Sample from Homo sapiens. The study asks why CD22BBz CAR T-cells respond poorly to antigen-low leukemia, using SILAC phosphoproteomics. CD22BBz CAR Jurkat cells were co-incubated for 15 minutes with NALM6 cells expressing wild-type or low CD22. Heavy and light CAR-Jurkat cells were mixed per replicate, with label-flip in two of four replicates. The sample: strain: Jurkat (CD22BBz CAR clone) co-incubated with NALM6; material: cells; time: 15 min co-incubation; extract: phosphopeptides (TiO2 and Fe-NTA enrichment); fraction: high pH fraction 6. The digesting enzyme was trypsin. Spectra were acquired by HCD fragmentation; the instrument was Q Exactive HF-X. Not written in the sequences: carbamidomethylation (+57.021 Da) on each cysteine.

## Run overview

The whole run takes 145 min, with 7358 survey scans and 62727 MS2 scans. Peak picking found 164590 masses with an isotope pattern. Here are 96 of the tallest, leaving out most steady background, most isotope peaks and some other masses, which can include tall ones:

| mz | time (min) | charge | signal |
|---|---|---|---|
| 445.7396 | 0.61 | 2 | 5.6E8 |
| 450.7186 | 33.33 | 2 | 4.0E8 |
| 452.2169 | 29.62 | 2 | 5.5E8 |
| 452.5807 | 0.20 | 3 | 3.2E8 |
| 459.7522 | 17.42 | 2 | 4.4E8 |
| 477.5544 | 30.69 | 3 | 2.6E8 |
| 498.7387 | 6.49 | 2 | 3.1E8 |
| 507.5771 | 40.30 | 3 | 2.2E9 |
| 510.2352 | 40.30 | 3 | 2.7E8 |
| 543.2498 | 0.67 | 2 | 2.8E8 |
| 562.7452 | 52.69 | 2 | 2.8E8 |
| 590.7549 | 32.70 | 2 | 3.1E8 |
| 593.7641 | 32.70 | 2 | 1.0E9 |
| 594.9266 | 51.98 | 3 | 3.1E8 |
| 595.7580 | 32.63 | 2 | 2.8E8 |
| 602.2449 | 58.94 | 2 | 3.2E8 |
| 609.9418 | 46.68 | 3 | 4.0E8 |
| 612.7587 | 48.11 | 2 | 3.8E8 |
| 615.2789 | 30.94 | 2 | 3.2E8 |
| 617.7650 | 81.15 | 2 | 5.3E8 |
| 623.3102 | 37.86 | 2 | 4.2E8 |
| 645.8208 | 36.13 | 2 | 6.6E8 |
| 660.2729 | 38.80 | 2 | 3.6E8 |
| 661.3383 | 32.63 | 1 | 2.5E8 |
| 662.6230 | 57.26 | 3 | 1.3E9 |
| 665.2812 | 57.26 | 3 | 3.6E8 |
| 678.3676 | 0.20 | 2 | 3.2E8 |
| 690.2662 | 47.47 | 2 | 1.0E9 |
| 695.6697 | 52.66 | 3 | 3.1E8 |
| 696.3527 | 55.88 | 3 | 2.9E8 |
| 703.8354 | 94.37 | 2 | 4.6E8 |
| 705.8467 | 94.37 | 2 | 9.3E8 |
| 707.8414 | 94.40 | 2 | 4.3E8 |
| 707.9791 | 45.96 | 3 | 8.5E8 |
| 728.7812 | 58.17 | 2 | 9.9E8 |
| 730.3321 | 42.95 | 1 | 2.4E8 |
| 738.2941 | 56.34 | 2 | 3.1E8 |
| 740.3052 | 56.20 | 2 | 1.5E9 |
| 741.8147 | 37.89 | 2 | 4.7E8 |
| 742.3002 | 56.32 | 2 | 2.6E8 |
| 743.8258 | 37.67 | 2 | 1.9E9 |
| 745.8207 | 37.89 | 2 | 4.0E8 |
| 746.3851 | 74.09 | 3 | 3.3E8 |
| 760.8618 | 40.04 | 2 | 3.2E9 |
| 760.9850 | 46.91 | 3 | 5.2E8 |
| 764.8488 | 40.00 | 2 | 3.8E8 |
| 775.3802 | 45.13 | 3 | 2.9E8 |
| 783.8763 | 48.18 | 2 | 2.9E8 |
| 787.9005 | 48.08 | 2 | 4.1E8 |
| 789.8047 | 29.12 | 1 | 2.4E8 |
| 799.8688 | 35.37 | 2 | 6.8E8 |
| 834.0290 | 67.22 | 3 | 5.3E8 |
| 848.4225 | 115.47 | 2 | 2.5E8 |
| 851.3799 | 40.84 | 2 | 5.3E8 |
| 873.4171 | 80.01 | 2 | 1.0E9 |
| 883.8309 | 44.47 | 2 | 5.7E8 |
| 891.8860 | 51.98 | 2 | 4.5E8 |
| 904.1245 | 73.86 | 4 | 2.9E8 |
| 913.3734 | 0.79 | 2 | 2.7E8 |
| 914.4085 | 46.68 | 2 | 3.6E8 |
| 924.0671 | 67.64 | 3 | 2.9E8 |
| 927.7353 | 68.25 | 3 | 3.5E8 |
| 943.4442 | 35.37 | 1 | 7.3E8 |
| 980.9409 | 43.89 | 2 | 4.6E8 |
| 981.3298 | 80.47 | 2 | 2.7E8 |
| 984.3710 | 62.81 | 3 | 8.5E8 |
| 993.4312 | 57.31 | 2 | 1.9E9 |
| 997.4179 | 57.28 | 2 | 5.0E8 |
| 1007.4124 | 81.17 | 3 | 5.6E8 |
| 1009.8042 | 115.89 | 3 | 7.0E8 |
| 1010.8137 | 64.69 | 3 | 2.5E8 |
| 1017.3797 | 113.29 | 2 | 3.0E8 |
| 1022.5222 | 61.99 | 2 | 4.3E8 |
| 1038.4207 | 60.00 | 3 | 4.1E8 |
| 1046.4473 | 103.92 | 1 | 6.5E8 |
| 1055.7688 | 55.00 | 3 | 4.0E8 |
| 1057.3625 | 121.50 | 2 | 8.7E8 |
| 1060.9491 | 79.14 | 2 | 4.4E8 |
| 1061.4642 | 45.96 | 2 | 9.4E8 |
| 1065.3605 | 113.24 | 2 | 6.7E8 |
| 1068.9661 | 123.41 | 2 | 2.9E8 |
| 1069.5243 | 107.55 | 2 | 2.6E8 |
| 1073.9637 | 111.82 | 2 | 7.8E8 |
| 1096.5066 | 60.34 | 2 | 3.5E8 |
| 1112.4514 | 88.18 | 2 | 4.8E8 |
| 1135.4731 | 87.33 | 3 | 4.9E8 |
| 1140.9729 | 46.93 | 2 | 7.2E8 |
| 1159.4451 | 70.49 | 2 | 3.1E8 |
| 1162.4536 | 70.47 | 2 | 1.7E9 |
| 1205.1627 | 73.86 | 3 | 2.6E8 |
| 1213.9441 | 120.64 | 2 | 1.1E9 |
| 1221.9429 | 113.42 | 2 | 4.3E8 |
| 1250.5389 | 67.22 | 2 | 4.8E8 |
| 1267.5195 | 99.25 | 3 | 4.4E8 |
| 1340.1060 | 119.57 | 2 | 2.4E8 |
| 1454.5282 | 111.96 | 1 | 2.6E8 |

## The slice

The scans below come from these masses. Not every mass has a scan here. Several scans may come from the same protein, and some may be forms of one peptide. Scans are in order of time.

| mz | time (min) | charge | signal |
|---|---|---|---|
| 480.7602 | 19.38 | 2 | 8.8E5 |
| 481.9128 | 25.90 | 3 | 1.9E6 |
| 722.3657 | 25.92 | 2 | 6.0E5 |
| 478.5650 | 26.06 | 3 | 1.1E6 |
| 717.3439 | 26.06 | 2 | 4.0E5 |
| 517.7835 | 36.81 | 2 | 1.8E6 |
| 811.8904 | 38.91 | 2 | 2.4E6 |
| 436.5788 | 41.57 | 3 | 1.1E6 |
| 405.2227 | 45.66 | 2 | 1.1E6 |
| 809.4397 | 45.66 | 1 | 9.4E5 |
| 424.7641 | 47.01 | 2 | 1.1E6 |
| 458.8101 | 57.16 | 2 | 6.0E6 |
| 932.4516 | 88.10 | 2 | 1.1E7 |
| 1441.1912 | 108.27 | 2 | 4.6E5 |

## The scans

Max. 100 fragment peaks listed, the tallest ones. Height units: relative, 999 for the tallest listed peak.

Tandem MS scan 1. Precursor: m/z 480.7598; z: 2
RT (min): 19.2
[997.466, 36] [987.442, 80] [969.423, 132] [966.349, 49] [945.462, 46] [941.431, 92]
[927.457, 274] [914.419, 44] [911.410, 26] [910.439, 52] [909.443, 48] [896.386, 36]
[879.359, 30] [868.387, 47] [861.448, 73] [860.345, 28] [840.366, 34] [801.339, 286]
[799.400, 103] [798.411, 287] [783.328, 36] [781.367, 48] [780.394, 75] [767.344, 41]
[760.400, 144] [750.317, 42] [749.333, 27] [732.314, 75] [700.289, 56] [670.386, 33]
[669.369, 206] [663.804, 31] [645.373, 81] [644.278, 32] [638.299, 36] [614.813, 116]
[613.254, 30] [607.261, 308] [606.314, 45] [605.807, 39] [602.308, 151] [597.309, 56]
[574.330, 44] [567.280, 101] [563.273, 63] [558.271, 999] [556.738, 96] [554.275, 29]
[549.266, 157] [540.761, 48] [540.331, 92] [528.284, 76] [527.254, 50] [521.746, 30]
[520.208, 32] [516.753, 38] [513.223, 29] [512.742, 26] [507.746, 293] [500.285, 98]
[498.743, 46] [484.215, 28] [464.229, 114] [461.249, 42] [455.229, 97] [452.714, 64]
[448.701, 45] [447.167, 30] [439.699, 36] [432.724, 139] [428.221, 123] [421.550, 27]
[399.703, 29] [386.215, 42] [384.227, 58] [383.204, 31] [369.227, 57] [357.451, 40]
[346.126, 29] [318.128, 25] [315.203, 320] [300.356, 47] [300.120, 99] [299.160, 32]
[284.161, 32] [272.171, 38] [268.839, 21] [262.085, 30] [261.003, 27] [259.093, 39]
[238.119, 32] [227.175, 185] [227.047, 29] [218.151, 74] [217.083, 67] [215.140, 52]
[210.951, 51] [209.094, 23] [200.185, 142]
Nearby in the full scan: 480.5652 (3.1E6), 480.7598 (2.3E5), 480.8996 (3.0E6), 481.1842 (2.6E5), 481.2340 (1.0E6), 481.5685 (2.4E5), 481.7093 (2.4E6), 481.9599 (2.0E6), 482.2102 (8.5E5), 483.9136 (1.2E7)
Fragment matches:
461.249 → y4
574.330 → y5
645.373 → y6
760.400 → y7
861.448 → y8
Potential peptides:
- VTDALNATR, very likely
Source protein: 60 kDa heat shock protein, mitochondrial (HSPD1, P10809)

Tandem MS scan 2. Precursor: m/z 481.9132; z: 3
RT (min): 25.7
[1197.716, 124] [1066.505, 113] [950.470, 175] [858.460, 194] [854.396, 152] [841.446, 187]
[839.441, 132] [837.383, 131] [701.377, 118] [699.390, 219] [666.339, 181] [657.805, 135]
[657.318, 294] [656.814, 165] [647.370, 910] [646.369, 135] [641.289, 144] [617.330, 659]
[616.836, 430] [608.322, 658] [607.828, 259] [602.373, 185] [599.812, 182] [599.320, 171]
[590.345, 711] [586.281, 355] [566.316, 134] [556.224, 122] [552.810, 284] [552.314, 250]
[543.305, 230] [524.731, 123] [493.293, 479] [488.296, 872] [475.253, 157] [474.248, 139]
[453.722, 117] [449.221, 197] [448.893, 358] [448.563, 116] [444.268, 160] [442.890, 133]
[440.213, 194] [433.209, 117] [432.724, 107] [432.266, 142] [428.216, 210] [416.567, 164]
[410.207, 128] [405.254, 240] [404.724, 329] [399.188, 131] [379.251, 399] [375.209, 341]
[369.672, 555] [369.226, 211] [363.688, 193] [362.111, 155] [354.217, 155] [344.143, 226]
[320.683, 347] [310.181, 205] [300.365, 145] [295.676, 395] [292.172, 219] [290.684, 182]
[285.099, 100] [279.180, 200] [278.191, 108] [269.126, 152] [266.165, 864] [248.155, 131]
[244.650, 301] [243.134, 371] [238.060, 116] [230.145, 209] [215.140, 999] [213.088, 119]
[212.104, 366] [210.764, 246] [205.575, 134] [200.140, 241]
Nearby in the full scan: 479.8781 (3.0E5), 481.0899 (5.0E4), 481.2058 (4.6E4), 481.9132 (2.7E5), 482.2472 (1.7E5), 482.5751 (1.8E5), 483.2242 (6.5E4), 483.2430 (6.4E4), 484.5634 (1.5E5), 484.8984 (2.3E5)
Fragment matches:
212.104 → internal PN
215.140 → a2
243.134 → b2
244.650 → b4-H3PO4²⁺
248.155 → y2-H2O
266.165 → y2
269.126 → internal PNG
292.172 → internal ER[+6.0201]
295.676 → y5²⁺
344.143 → internal R[+6.0201]T[+79.9663]
379.251 → y3
399.188 → b6²⁺
405.254 → b3
440.213 → internal PNID
488.296 → b4-H3PO4
493.293 → y4
524.731 → b9-NH3²⁺
552.314 → y10-H3PO4²⁺
552.810 → y10-H3PO4²⁺ 13C
590.345 → y5
616.836 → y11-H3PO4²⁺
647.370 → y6
656.814 → y11-H2O²⁺
657.318 → y11-NH3²⁺
699.390 → b6-H3PO4
841.446 → y8-NH3
854.396 → b7
858.460 → y8
Potential peptides:
- LER[+6.0201]T[+79.9663]PNGPNIDK[+4.0251], near certain
Source protein: Heat shock protein 105 kDa (HSPH1, Q92598)

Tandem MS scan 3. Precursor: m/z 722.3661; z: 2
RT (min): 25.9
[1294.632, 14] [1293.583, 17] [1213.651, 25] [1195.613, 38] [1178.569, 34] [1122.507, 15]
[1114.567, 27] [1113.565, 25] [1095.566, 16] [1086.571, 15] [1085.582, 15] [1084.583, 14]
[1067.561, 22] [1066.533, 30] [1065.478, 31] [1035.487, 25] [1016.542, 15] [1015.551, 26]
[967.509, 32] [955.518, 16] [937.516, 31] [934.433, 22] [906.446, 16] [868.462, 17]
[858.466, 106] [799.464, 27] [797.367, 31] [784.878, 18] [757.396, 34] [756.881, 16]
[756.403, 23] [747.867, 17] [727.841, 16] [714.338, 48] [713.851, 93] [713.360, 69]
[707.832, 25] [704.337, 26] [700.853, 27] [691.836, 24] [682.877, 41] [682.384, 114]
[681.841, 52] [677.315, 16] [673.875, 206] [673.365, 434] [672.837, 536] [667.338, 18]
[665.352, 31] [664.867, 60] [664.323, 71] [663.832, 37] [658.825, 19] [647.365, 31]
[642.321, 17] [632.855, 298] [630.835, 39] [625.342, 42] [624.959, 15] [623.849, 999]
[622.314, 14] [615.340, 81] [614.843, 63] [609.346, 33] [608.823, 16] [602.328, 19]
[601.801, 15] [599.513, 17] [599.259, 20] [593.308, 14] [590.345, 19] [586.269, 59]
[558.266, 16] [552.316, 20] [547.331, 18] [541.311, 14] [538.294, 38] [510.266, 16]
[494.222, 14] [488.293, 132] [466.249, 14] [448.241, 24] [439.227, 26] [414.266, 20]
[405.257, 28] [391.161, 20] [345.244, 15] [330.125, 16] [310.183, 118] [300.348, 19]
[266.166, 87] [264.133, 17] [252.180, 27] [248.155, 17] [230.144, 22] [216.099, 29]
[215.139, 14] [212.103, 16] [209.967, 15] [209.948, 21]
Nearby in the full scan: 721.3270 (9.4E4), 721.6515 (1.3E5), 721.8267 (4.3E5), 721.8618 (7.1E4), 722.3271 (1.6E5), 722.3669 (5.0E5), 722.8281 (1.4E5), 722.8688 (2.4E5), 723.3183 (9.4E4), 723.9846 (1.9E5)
The same neutral mass as scan 2, at another charge and at about the same time. Shared peaks include that scan's b3, y2, y5, y6 and y8.
Fragment matches:
215.139 → a2
248.155 → y2-H2O
266.166 → y2
405.257 → b3
488.293 → b4-H3PO4
552.316 → y10-H3PO4²⁺
586.269 → b4
590.345 → y5
593.308 → internal PNGPNI
647.365 → y6
713.360 → precursor-H2O²⁺
713.851 → precursor-NH3²⁺
756.403 → b7-H3PO4
797.367 → b6
858.466 → y8
967.509 → b9-H3PO4
1065.478 → b9
1178.569 → b10
1195.613 → b11-H3PO4
1293.583 → b11
Potential peptides:
- LER[+6.0201]T[+79.9663]PNGPNIDK[+4.0251], near certain
Source protein: Heat shock protein 105 kDa (HSPH1, Q92598)

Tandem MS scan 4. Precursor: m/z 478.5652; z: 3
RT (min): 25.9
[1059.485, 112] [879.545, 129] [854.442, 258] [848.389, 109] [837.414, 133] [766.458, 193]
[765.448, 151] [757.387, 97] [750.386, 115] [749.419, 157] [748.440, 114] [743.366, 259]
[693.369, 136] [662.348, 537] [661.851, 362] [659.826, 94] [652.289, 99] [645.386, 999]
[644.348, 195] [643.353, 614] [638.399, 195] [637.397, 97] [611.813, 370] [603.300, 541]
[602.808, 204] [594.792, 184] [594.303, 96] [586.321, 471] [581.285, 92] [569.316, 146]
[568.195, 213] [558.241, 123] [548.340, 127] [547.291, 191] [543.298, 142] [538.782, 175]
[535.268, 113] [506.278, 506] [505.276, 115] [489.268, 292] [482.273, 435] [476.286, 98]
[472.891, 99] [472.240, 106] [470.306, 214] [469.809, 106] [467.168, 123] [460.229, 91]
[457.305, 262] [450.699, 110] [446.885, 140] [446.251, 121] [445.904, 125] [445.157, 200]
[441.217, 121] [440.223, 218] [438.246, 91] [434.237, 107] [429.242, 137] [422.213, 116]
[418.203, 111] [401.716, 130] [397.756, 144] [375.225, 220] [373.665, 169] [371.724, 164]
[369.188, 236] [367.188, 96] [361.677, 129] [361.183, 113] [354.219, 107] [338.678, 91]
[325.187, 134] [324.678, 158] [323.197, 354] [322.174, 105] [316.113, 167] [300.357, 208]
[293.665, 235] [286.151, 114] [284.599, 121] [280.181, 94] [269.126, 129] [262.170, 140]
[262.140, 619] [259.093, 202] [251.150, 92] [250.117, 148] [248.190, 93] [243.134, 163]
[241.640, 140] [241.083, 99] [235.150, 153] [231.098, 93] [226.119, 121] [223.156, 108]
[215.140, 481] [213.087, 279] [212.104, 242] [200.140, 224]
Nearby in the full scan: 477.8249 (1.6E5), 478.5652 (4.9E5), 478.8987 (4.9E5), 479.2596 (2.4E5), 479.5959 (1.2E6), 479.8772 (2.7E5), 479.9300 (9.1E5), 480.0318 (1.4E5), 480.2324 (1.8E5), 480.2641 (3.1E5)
Fragment matches:
215.140 → a2
241.640 → b4-H3PO4²⁺
243.134 → b2
262.140 → y2
269.126 → internal PNG
293.665 → y5²⁺
322.174 → y6²⁺
325.187 → internal PNI
375.225 → y3
445.904 → precursor-H3PO4³⁺
467.168 → internal ERT[+79.9663]
472.240 → y4-NH3
472.891 → precursor-NH3³⁺
482.273 → b4-H3PO4
489.268 → y4
547.291 → y10-H3PO4²⁺
586.321 → y5
611.813 → y11-H3PO4²⁺
652.289 → y11-NH3²⁺
693.369 → b6-H3PO4
750.386 → b7-H3PO4
757.387 → y7
837.414 → y8-NH3
854.442 → y8
Potential peptides:
- LERT[+79.9663]PNGPNIDK, near certain
Source protein: Heat shock protein 105 kDa (HSPH1, Q92598)

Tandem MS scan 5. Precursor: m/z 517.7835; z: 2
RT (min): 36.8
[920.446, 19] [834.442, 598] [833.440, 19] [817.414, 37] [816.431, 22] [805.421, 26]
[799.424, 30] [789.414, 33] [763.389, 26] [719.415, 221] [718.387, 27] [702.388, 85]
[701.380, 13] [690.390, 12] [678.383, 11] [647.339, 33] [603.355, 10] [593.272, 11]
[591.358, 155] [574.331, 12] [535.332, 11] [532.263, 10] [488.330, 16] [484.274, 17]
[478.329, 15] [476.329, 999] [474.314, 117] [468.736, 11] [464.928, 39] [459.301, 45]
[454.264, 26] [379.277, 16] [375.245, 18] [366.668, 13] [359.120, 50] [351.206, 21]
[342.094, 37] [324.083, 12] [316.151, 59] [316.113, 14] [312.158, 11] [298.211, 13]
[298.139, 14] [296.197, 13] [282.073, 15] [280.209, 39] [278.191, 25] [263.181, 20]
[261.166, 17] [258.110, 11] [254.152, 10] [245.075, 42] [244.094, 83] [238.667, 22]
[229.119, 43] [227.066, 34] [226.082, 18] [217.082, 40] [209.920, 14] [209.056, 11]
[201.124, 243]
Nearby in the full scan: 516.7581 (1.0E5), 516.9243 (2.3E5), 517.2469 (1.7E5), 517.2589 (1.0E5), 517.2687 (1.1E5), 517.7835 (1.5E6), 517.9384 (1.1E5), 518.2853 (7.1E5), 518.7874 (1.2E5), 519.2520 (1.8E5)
Fragment matches:
201.124 → b2
229.119 → internal LD
238.667 → y4²⁺
244.094 → internal DQ
263.181 → y2-NH3
280.209 → y2
296.197 → internal PVV
298.139 → b3-H2O
312.158 → internal DPV
316.151 → b3
351.206 → y6-H2O²⁺
359.120 → internal DQD
379.277 → y3
459.301 → y4-NH3
476.329 → y4
574.331 → y5-NH3
591.358 → y5
702.388 → y6-NH3
719.415 → y6
816.431 → y7-H2O
817.414 → y7-NH3
834.442 → y7
Potential peptides:
- SLDQDPVVR[+6.0201], near certain
Source protein: Heat shock protein 105 kDa (HSPH1, Q92598)

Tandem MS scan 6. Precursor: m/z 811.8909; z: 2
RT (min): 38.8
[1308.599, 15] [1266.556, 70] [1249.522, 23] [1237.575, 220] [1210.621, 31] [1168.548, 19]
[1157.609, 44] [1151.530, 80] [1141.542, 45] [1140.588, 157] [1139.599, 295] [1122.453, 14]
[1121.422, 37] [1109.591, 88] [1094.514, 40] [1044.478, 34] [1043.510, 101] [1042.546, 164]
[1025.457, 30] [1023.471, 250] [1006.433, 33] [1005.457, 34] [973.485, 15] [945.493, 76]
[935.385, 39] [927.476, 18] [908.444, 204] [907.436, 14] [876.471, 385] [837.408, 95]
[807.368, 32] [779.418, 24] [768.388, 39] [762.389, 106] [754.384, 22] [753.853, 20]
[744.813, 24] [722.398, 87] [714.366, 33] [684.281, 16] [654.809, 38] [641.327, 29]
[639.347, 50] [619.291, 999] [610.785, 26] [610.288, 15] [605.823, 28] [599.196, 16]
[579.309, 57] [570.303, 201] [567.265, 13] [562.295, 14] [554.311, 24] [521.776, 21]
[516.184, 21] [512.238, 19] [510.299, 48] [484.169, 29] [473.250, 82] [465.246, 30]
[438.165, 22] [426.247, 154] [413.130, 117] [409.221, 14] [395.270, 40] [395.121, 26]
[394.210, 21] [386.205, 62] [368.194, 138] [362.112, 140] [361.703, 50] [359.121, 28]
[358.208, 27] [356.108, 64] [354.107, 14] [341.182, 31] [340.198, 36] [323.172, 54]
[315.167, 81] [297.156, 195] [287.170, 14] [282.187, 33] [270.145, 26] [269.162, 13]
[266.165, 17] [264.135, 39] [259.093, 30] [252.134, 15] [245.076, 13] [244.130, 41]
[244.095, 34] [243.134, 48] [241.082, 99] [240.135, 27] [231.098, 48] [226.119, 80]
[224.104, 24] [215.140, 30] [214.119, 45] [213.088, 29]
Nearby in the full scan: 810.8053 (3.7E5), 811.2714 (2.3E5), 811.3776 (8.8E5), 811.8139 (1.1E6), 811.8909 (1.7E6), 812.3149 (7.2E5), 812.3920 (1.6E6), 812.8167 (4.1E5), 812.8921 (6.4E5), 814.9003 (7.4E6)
Fragment matches:
214.119 → b3
226.119 → internal QP
244.130 → internal AAT
252.134 → internal PGP
270.145 → internal TAP
287.170 → a4
297.156 → b4-H2O
315.167 → b4
323.172 → internal PGPA
341.182 → internal ATAP
358.208 → a5
362.112 → internal PPS[+79.9663]
368.194 → b5-H2O
386.205 → b5
394.210 → internal PAQP
409.221 → y4-NH3
426.247 → y4
465.246 → b6-H2O
473.250 → y10-H3PO4²⁺
516.184 → internal PPS[+79.9663]PG
521.776 → y11-H3PO4²⁺
554.311 → y5
562.295 → b7-H2O
570.303 → y12-H3PO4²⁺
605.823 → y13-H3PO4²⁺
610.288 → y12-H2O²⁺
619.291 → y12²⁺
654.809 → y13²⁺
722.398 → y7
762.389 → y8-NH3
779.418 → y8
876.471 → y9
945.493 → y10-H3PO4
1025.457 → y10-H2O
1042.546 → y11-H3PO4
1139.599 → y12-H3PO4
1237.575 → y12
Potential peptides:
- AAATAPPS[+79.9663]PGPAQPGPR, near certain
Source protein: Sterile alpha motif domain-containing protein 1 (SAMD1, Q6SPF0)

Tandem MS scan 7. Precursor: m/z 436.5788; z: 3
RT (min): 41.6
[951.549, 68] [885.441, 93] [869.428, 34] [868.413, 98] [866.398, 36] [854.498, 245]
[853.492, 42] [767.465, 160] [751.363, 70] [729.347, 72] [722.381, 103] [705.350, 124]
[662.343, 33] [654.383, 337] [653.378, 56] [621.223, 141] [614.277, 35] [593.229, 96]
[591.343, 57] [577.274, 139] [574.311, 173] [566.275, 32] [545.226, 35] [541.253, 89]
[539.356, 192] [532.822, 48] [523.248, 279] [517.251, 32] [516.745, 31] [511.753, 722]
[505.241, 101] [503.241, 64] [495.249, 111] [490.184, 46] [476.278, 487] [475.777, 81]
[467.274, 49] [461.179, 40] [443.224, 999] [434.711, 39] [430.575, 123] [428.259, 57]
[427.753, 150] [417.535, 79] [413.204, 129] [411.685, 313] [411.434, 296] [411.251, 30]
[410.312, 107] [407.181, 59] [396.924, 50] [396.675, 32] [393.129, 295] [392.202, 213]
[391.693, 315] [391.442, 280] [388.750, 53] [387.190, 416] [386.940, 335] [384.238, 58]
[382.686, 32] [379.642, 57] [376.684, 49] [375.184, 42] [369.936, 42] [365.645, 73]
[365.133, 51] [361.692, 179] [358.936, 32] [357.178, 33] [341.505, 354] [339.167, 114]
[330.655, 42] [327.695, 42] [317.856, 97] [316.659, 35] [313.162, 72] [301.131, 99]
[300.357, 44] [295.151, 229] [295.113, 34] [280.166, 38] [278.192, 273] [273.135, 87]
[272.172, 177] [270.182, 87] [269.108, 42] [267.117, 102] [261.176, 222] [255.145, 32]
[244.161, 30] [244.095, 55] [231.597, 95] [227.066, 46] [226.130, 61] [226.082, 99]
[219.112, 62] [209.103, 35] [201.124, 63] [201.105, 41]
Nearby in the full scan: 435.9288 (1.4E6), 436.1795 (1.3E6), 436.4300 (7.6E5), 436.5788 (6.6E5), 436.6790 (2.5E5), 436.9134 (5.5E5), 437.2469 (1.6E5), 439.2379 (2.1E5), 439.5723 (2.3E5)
Fragment matches:
226.082 → b2-H2O
227.066 → b2-NH3
244.095 → b2
261.176 → y4-H2O²⁺
270.182 → y4²⁺
278.192 → y2
317.856 → y8³⁺
327.695 → y5²⁺
339.167 → b3-H2O
357.178 → b3
384.238 → y6²⁺
410.312 → y3
413.204 → internal DLPS
427.753 → y7²⁺
430.575 → precursor-H2O³⁺
467.274 → y8-H2O²⁺
476.278 → y8²⁺
523.248 → b5-H2O
532.822 → y9²⁺
539.356 → y4
654.383 → y5
751.363 → b7-H2O
767.465 → y6
854.498 → y7
951.549 → y8
Potential peptides:
- QDLPSLDEK[+4.0251]PR[+6.0201], near certain
Source protein: Heat shock protein 105 kDa (HSPH1, Q92598)

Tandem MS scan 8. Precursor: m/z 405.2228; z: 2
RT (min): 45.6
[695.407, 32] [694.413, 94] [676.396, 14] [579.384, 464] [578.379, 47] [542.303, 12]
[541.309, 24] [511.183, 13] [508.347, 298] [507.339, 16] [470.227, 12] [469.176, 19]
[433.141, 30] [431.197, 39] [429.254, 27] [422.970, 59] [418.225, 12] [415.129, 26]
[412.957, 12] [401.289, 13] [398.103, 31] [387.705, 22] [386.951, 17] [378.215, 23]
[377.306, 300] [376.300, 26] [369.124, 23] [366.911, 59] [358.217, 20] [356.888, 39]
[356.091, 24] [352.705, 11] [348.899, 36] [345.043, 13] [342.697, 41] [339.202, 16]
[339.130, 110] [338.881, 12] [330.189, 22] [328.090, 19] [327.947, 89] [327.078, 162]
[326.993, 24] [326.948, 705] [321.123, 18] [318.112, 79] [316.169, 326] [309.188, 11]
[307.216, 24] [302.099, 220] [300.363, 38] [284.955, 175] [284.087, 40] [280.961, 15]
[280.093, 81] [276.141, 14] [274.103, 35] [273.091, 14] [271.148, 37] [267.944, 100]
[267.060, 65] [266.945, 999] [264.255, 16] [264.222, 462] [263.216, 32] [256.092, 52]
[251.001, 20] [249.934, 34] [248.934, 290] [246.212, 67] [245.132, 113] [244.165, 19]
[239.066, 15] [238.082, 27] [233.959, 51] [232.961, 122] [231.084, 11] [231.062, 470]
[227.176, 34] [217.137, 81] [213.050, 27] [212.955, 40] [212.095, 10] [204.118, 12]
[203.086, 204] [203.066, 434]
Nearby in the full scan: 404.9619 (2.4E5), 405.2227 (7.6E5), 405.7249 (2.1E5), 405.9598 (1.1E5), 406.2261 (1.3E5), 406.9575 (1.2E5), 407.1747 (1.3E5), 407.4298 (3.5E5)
Fragment matches:
203.066 → a2
213.050 → b2-H2O
231.062 → b2
246.212 → y2-H2O
264.222 → y2
274.103 → a3
284.087 → b3-H2O
302.099 → b3
316.169 → internal AML
318.112 → internal DAM
358.217 → internal MLL
377.306 → y3
415.129 → b4-H2O
429.254 → internal AMLL
431.197 → internal DAML
433.141 → b4
508.347 → y4
579.384 → y5
676.396 → y6-H2O
694.413 → y6
Potential peptides:
- DDAMLLK[+4.0251], near certain
Source protein: 60 kDa heat shock protein, mitochondrial (HSPD1, P10809)

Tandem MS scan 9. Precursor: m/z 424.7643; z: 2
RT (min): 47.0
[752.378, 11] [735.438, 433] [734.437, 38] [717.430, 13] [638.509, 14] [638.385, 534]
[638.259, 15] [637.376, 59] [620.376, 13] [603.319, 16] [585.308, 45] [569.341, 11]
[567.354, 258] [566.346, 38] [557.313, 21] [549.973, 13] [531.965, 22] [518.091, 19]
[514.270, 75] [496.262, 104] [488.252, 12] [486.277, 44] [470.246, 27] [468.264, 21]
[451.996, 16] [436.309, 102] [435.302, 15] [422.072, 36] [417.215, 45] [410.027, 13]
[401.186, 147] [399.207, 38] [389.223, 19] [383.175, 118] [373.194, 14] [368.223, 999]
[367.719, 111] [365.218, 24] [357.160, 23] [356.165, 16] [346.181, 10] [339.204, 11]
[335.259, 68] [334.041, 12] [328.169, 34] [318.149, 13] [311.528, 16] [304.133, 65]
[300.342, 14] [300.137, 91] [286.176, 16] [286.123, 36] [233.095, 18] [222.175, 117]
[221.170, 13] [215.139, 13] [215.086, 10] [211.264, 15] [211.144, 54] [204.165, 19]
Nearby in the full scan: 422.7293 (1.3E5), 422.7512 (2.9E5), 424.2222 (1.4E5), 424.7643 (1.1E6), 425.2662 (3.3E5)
Fragment matches:
204.165 → y2-H2O
211.144 → b2
215.086 → internal MT-H2O
215.139 → internal TI
222.175 → y2
233.095 → internal MT
286.123 → internal AMT-H2O
286.176 → internal TIA
300.137 → internal PAM
304.133 → internal AMT
328.169 → internal MTI-H2O
335.259 → y3
346.181 → internal MTI
368.223 → y7²⁺
401.186 → internal PAMT
417.215 → internal AMTI
436.309 → y4
486.277 → a5
496.262 → b5-H2O
514.270 → b5
585.308 → internal PAMTIA
620.376 → y6-H2O
638.385 → y6
717.430 → y7-H2O
735.438 → y7
Potential peptides:
- IPAMTIAK[+4.0251], near certain
Source protein: 60 kDa heat shock protein, mitochondrial (HSPD1, P10809)

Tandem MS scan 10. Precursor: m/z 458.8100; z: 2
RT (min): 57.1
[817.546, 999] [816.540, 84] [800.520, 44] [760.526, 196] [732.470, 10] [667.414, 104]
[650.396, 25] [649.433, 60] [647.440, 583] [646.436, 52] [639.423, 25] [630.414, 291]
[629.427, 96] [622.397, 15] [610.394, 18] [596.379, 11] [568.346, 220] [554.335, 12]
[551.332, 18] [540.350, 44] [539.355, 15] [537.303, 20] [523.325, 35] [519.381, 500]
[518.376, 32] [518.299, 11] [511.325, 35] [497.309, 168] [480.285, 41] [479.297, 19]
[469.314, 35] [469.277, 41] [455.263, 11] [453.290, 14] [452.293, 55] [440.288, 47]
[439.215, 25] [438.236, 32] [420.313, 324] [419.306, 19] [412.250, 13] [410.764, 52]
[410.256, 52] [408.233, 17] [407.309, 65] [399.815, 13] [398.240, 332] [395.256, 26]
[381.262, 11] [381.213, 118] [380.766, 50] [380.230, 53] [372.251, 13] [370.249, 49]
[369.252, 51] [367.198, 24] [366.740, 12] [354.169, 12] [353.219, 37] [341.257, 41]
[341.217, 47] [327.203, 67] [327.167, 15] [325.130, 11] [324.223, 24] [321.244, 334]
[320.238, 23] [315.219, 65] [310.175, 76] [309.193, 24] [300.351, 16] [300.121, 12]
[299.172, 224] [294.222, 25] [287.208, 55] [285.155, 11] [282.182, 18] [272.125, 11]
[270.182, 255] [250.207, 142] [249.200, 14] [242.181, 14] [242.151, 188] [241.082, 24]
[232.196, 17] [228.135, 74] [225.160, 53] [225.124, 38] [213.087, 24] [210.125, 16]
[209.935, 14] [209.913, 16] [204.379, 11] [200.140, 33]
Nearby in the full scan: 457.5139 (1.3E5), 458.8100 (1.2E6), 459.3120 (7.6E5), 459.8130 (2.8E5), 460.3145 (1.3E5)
Fragment matches:
200.140 → internal QV-CO
228.135 → internal QV
232.196 → y2-H2O
242.151 → internal LQ
250.207 → y2
270.182 → b3
299.172 → internal GLQ
321.244 → y3
324.223 → y6²⁺
327.203 → internal QVV
341.217 → internal LQV
369.252 → internal VVAV
370.249 → a4
372.251 → y7-NH3²⁺
380.230 → b4-H2O
380.766 → y7²⁺
381.213 → b4-NH3
398.240 → b4
420.313 → y4
440.288 → internal LQVV
469.314 → a5
479.297 → b5-H2O
480.285 → b5-NH3
497.309 → b5
519.381 → y5
596.379 → b6
630.414 → y6-NH3
639.423 → a7
647.440 → y6
667.414 → b7
760.526 → y7
800.520 → y8-NH3
817.546 → y8
Potential peptides:
- VGLQVVAVK[+4.0251], near certain
Source protein: 60 kDa heat shock protein, mitochondrial (HSPD1, P10809)

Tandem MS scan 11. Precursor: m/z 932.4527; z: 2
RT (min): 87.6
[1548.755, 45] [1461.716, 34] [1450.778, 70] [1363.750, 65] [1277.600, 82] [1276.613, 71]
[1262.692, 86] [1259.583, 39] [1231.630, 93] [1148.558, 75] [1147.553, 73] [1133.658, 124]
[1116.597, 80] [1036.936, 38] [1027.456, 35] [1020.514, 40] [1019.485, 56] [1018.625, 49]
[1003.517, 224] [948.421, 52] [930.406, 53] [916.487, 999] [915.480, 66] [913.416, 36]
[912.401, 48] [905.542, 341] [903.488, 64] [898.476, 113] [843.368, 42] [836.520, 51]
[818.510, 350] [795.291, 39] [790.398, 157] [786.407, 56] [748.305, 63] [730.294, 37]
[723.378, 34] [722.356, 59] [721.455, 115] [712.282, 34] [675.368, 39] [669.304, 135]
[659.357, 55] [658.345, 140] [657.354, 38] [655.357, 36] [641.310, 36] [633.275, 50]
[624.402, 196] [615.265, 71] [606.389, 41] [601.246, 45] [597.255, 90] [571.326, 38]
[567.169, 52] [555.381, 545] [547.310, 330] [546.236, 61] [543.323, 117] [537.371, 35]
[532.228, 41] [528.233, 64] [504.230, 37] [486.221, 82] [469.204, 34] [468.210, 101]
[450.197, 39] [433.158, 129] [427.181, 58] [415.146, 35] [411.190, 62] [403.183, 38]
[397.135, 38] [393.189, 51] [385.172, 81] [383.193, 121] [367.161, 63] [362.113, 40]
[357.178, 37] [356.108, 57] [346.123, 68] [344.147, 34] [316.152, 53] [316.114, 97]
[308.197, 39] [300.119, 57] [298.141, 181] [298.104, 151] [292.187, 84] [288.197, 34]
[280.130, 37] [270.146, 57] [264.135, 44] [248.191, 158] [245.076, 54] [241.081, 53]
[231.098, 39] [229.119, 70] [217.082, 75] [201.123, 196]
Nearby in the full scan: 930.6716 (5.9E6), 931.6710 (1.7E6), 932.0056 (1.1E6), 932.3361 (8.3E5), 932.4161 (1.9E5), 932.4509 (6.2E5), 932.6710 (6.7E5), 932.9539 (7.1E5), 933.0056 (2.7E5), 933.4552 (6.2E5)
Fragment matches:
201.123 → internal LS
217.082 → b2
229.119 → internal DL
231.098 → internal TE
245.076 → internal ED
248.191 → y2
298.141 → b3-H2O
308.197 → internal PPL
316.152 → b3
346.123 → internal TED
362.113 → internal PPS[+79.9663]
385.172 → b4-H2O
403.183 → b4
433.158 → internal STED
486.221 → b5-H2O
504.230 → b5
555.381 → y5
615.265 → b6-H2O
624.402 → y6-H3PO4
633.275 → b6
669.304 → internal PPS[+79.9663]PPL
721.455 → y7-H3PO4
722.356 → y13-H2O²⁺
730.294 → b7-H2O
748.305 → b7
818.510 → y8-H3PO4
843.368 → b8-H2O
898.476 → y8-H2O
905.542 → y9-H3PO4
916.487 → y8
930.406 → b9-H2O
948.421 → b9
1003.517 → y9
1018.625 → y10-H3PO4
1027.456 → b10-H2O
1116.597 → y10
1133.658 → y11-H3PO4
1231.630 → y11
1262.692 → y12-H3PO4
1363.750 → y13-H3PO4
1450.778 → y14-H3PO4
1461.716 → y13
1548.755 → y14
Potential peptides:
- ESVSTEDLSPPS[+79.9663]PPLPK[+4.0251], near certain
Source protein: RE1-silencing transcription factor (REST, Q13127)

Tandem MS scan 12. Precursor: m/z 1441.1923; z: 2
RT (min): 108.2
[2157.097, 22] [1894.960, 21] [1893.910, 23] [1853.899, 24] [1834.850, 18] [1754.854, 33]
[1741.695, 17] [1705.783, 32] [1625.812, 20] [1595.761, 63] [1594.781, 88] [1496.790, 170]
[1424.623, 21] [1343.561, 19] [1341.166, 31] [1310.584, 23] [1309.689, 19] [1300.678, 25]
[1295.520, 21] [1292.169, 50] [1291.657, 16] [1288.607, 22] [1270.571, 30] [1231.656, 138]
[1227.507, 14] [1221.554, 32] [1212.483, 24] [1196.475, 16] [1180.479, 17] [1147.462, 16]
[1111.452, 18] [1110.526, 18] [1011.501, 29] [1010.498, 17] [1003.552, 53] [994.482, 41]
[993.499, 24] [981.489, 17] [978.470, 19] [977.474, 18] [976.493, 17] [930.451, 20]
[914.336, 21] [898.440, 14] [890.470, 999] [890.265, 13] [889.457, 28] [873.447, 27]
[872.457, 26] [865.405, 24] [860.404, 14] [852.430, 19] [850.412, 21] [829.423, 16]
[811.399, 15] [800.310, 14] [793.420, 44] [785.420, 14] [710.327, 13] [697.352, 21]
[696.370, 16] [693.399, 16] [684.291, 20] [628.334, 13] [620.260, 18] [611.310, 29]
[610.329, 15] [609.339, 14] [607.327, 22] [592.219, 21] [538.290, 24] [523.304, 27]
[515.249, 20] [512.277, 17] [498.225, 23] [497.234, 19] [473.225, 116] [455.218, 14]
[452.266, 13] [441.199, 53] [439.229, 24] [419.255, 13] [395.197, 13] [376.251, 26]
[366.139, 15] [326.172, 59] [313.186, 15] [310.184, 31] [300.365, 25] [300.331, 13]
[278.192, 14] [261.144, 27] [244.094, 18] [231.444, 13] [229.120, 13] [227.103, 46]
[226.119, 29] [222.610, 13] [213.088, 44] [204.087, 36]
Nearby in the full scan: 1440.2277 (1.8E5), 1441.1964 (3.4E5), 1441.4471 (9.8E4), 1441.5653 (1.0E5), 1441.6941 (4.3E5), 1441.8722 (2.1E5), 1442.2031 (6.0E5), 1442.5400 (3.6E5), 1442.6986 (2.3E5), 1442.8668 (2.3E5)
Fragment matches:
227.103 → internal EP
229.120 → internal VE
244.094 → b2
310.184 → y2
326.172 → internal EPV
439.229 → y3
441.199 → b4-NH3
455.218 → internal VEEP
497.234 → b5-H2O
498.225 → b5-NH3
515.249 → b5
538.290 → y4
609.339 → y5
610.329 → b6-H2O
611.310 → b6-NH3
628.334 → b6
696.370 → y6
793.420 → y7
811.399 → b8-H2O
829.423 → b8
872.457 → y8-H2O
873.447 → y8-NH3
890.470 → y8
930.451 → b9
1003.552 → y9
1011.501 → b10-H2O
1231.656 → y11
1270.571 → b12-NH3
1300.678 → y12-H3PO4
1496.790 → y14-H3PO4
1594.781 → y14
1625.812 → y15-H3PO4
1705.783 → y15-H2O
1754.854 → y16-H3PO4
1834.850 → y16-H2O
1893.910 → b18-H3PO4
Potential peptides:
- ENLTGINSTVEEPVS[+79.9663]PMLPPSAVEER[+6.0201], near certain
Source protein: RE1-silencing transcription factor (REST, Q13127)

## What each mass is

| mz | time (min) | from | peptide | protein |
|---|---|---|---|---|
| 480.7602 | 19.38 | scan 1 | VTDALNATR | HSPD1 |
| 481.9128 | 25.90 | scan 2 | LER[+6.0201]T[+79.9663]PNGPNIDK[+4.0251] | HSPH1 |
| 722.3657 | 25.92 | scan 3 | LER[+6.0201]T[+79.9663]PNGPNIDK[+4.0251] | HSPH1 |
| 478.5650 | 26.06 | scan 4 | LERT[+79.9663]PNGPNIDK | HSPH1 |
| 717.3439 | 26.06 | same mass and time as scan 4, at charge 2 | LERT[+79.9663]PNGPNIDK | HSPH1 |
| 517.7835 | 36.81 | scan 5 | SLDQDPVVR[+6.0201] | HSPH1 |
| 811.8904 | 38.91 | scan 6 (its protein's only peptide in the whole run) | AAATAPPS[+79.9663]PGPAQPGPR | SAMD1 (rests on one peptide) |
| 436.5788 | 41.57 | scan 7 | QDLPSLDEK[+4.0251]PR[+6.0201] | HSPH1 |
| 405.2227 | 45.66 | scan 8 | DDAMLLK[+4.0251] | HSPD1 |
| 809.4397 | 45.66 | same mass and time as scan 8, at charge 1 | DDAMLLK[+4.0251] | HSPD1 |
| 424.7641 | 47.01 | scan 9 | IPAMTIAK[+4.0251] | HSPD1 |
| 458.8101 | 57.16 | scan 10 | VGLQVVAVK[+4.0251] | HSPD1 |
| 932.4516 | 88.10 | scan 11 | ESVSTEDLSPPS[+79.9663]PPLPK[+4.0251] | REST |
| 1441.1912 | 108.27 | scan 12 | ENLTGINSTVEEPVS[+79.9663]PMLPPSAVEER[+6.0201] | REST |

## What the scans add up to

- Scans 1, 8, 9 and 10: 4 peptides of 60 kDa heat shock protein, mitochondrial (HSPD1, P10809). These scans cover residues 293-301, 353-359, 421-429 and 474-481 of its 573 residues.
- Scans 2, 3, 4, 5 and 7: 3 peptides of Heat shock protein 105 kDa (HSPH1, Q92598). These scans cover residues 186-196, 773-781 and 812-823 of its 858 residues.
- Scans 11 and 12: 2 peptides of RE1-silencing transcription factor (REST, Q13127). These scans cover residues 853-869 and 957-982 of its 1097 residues.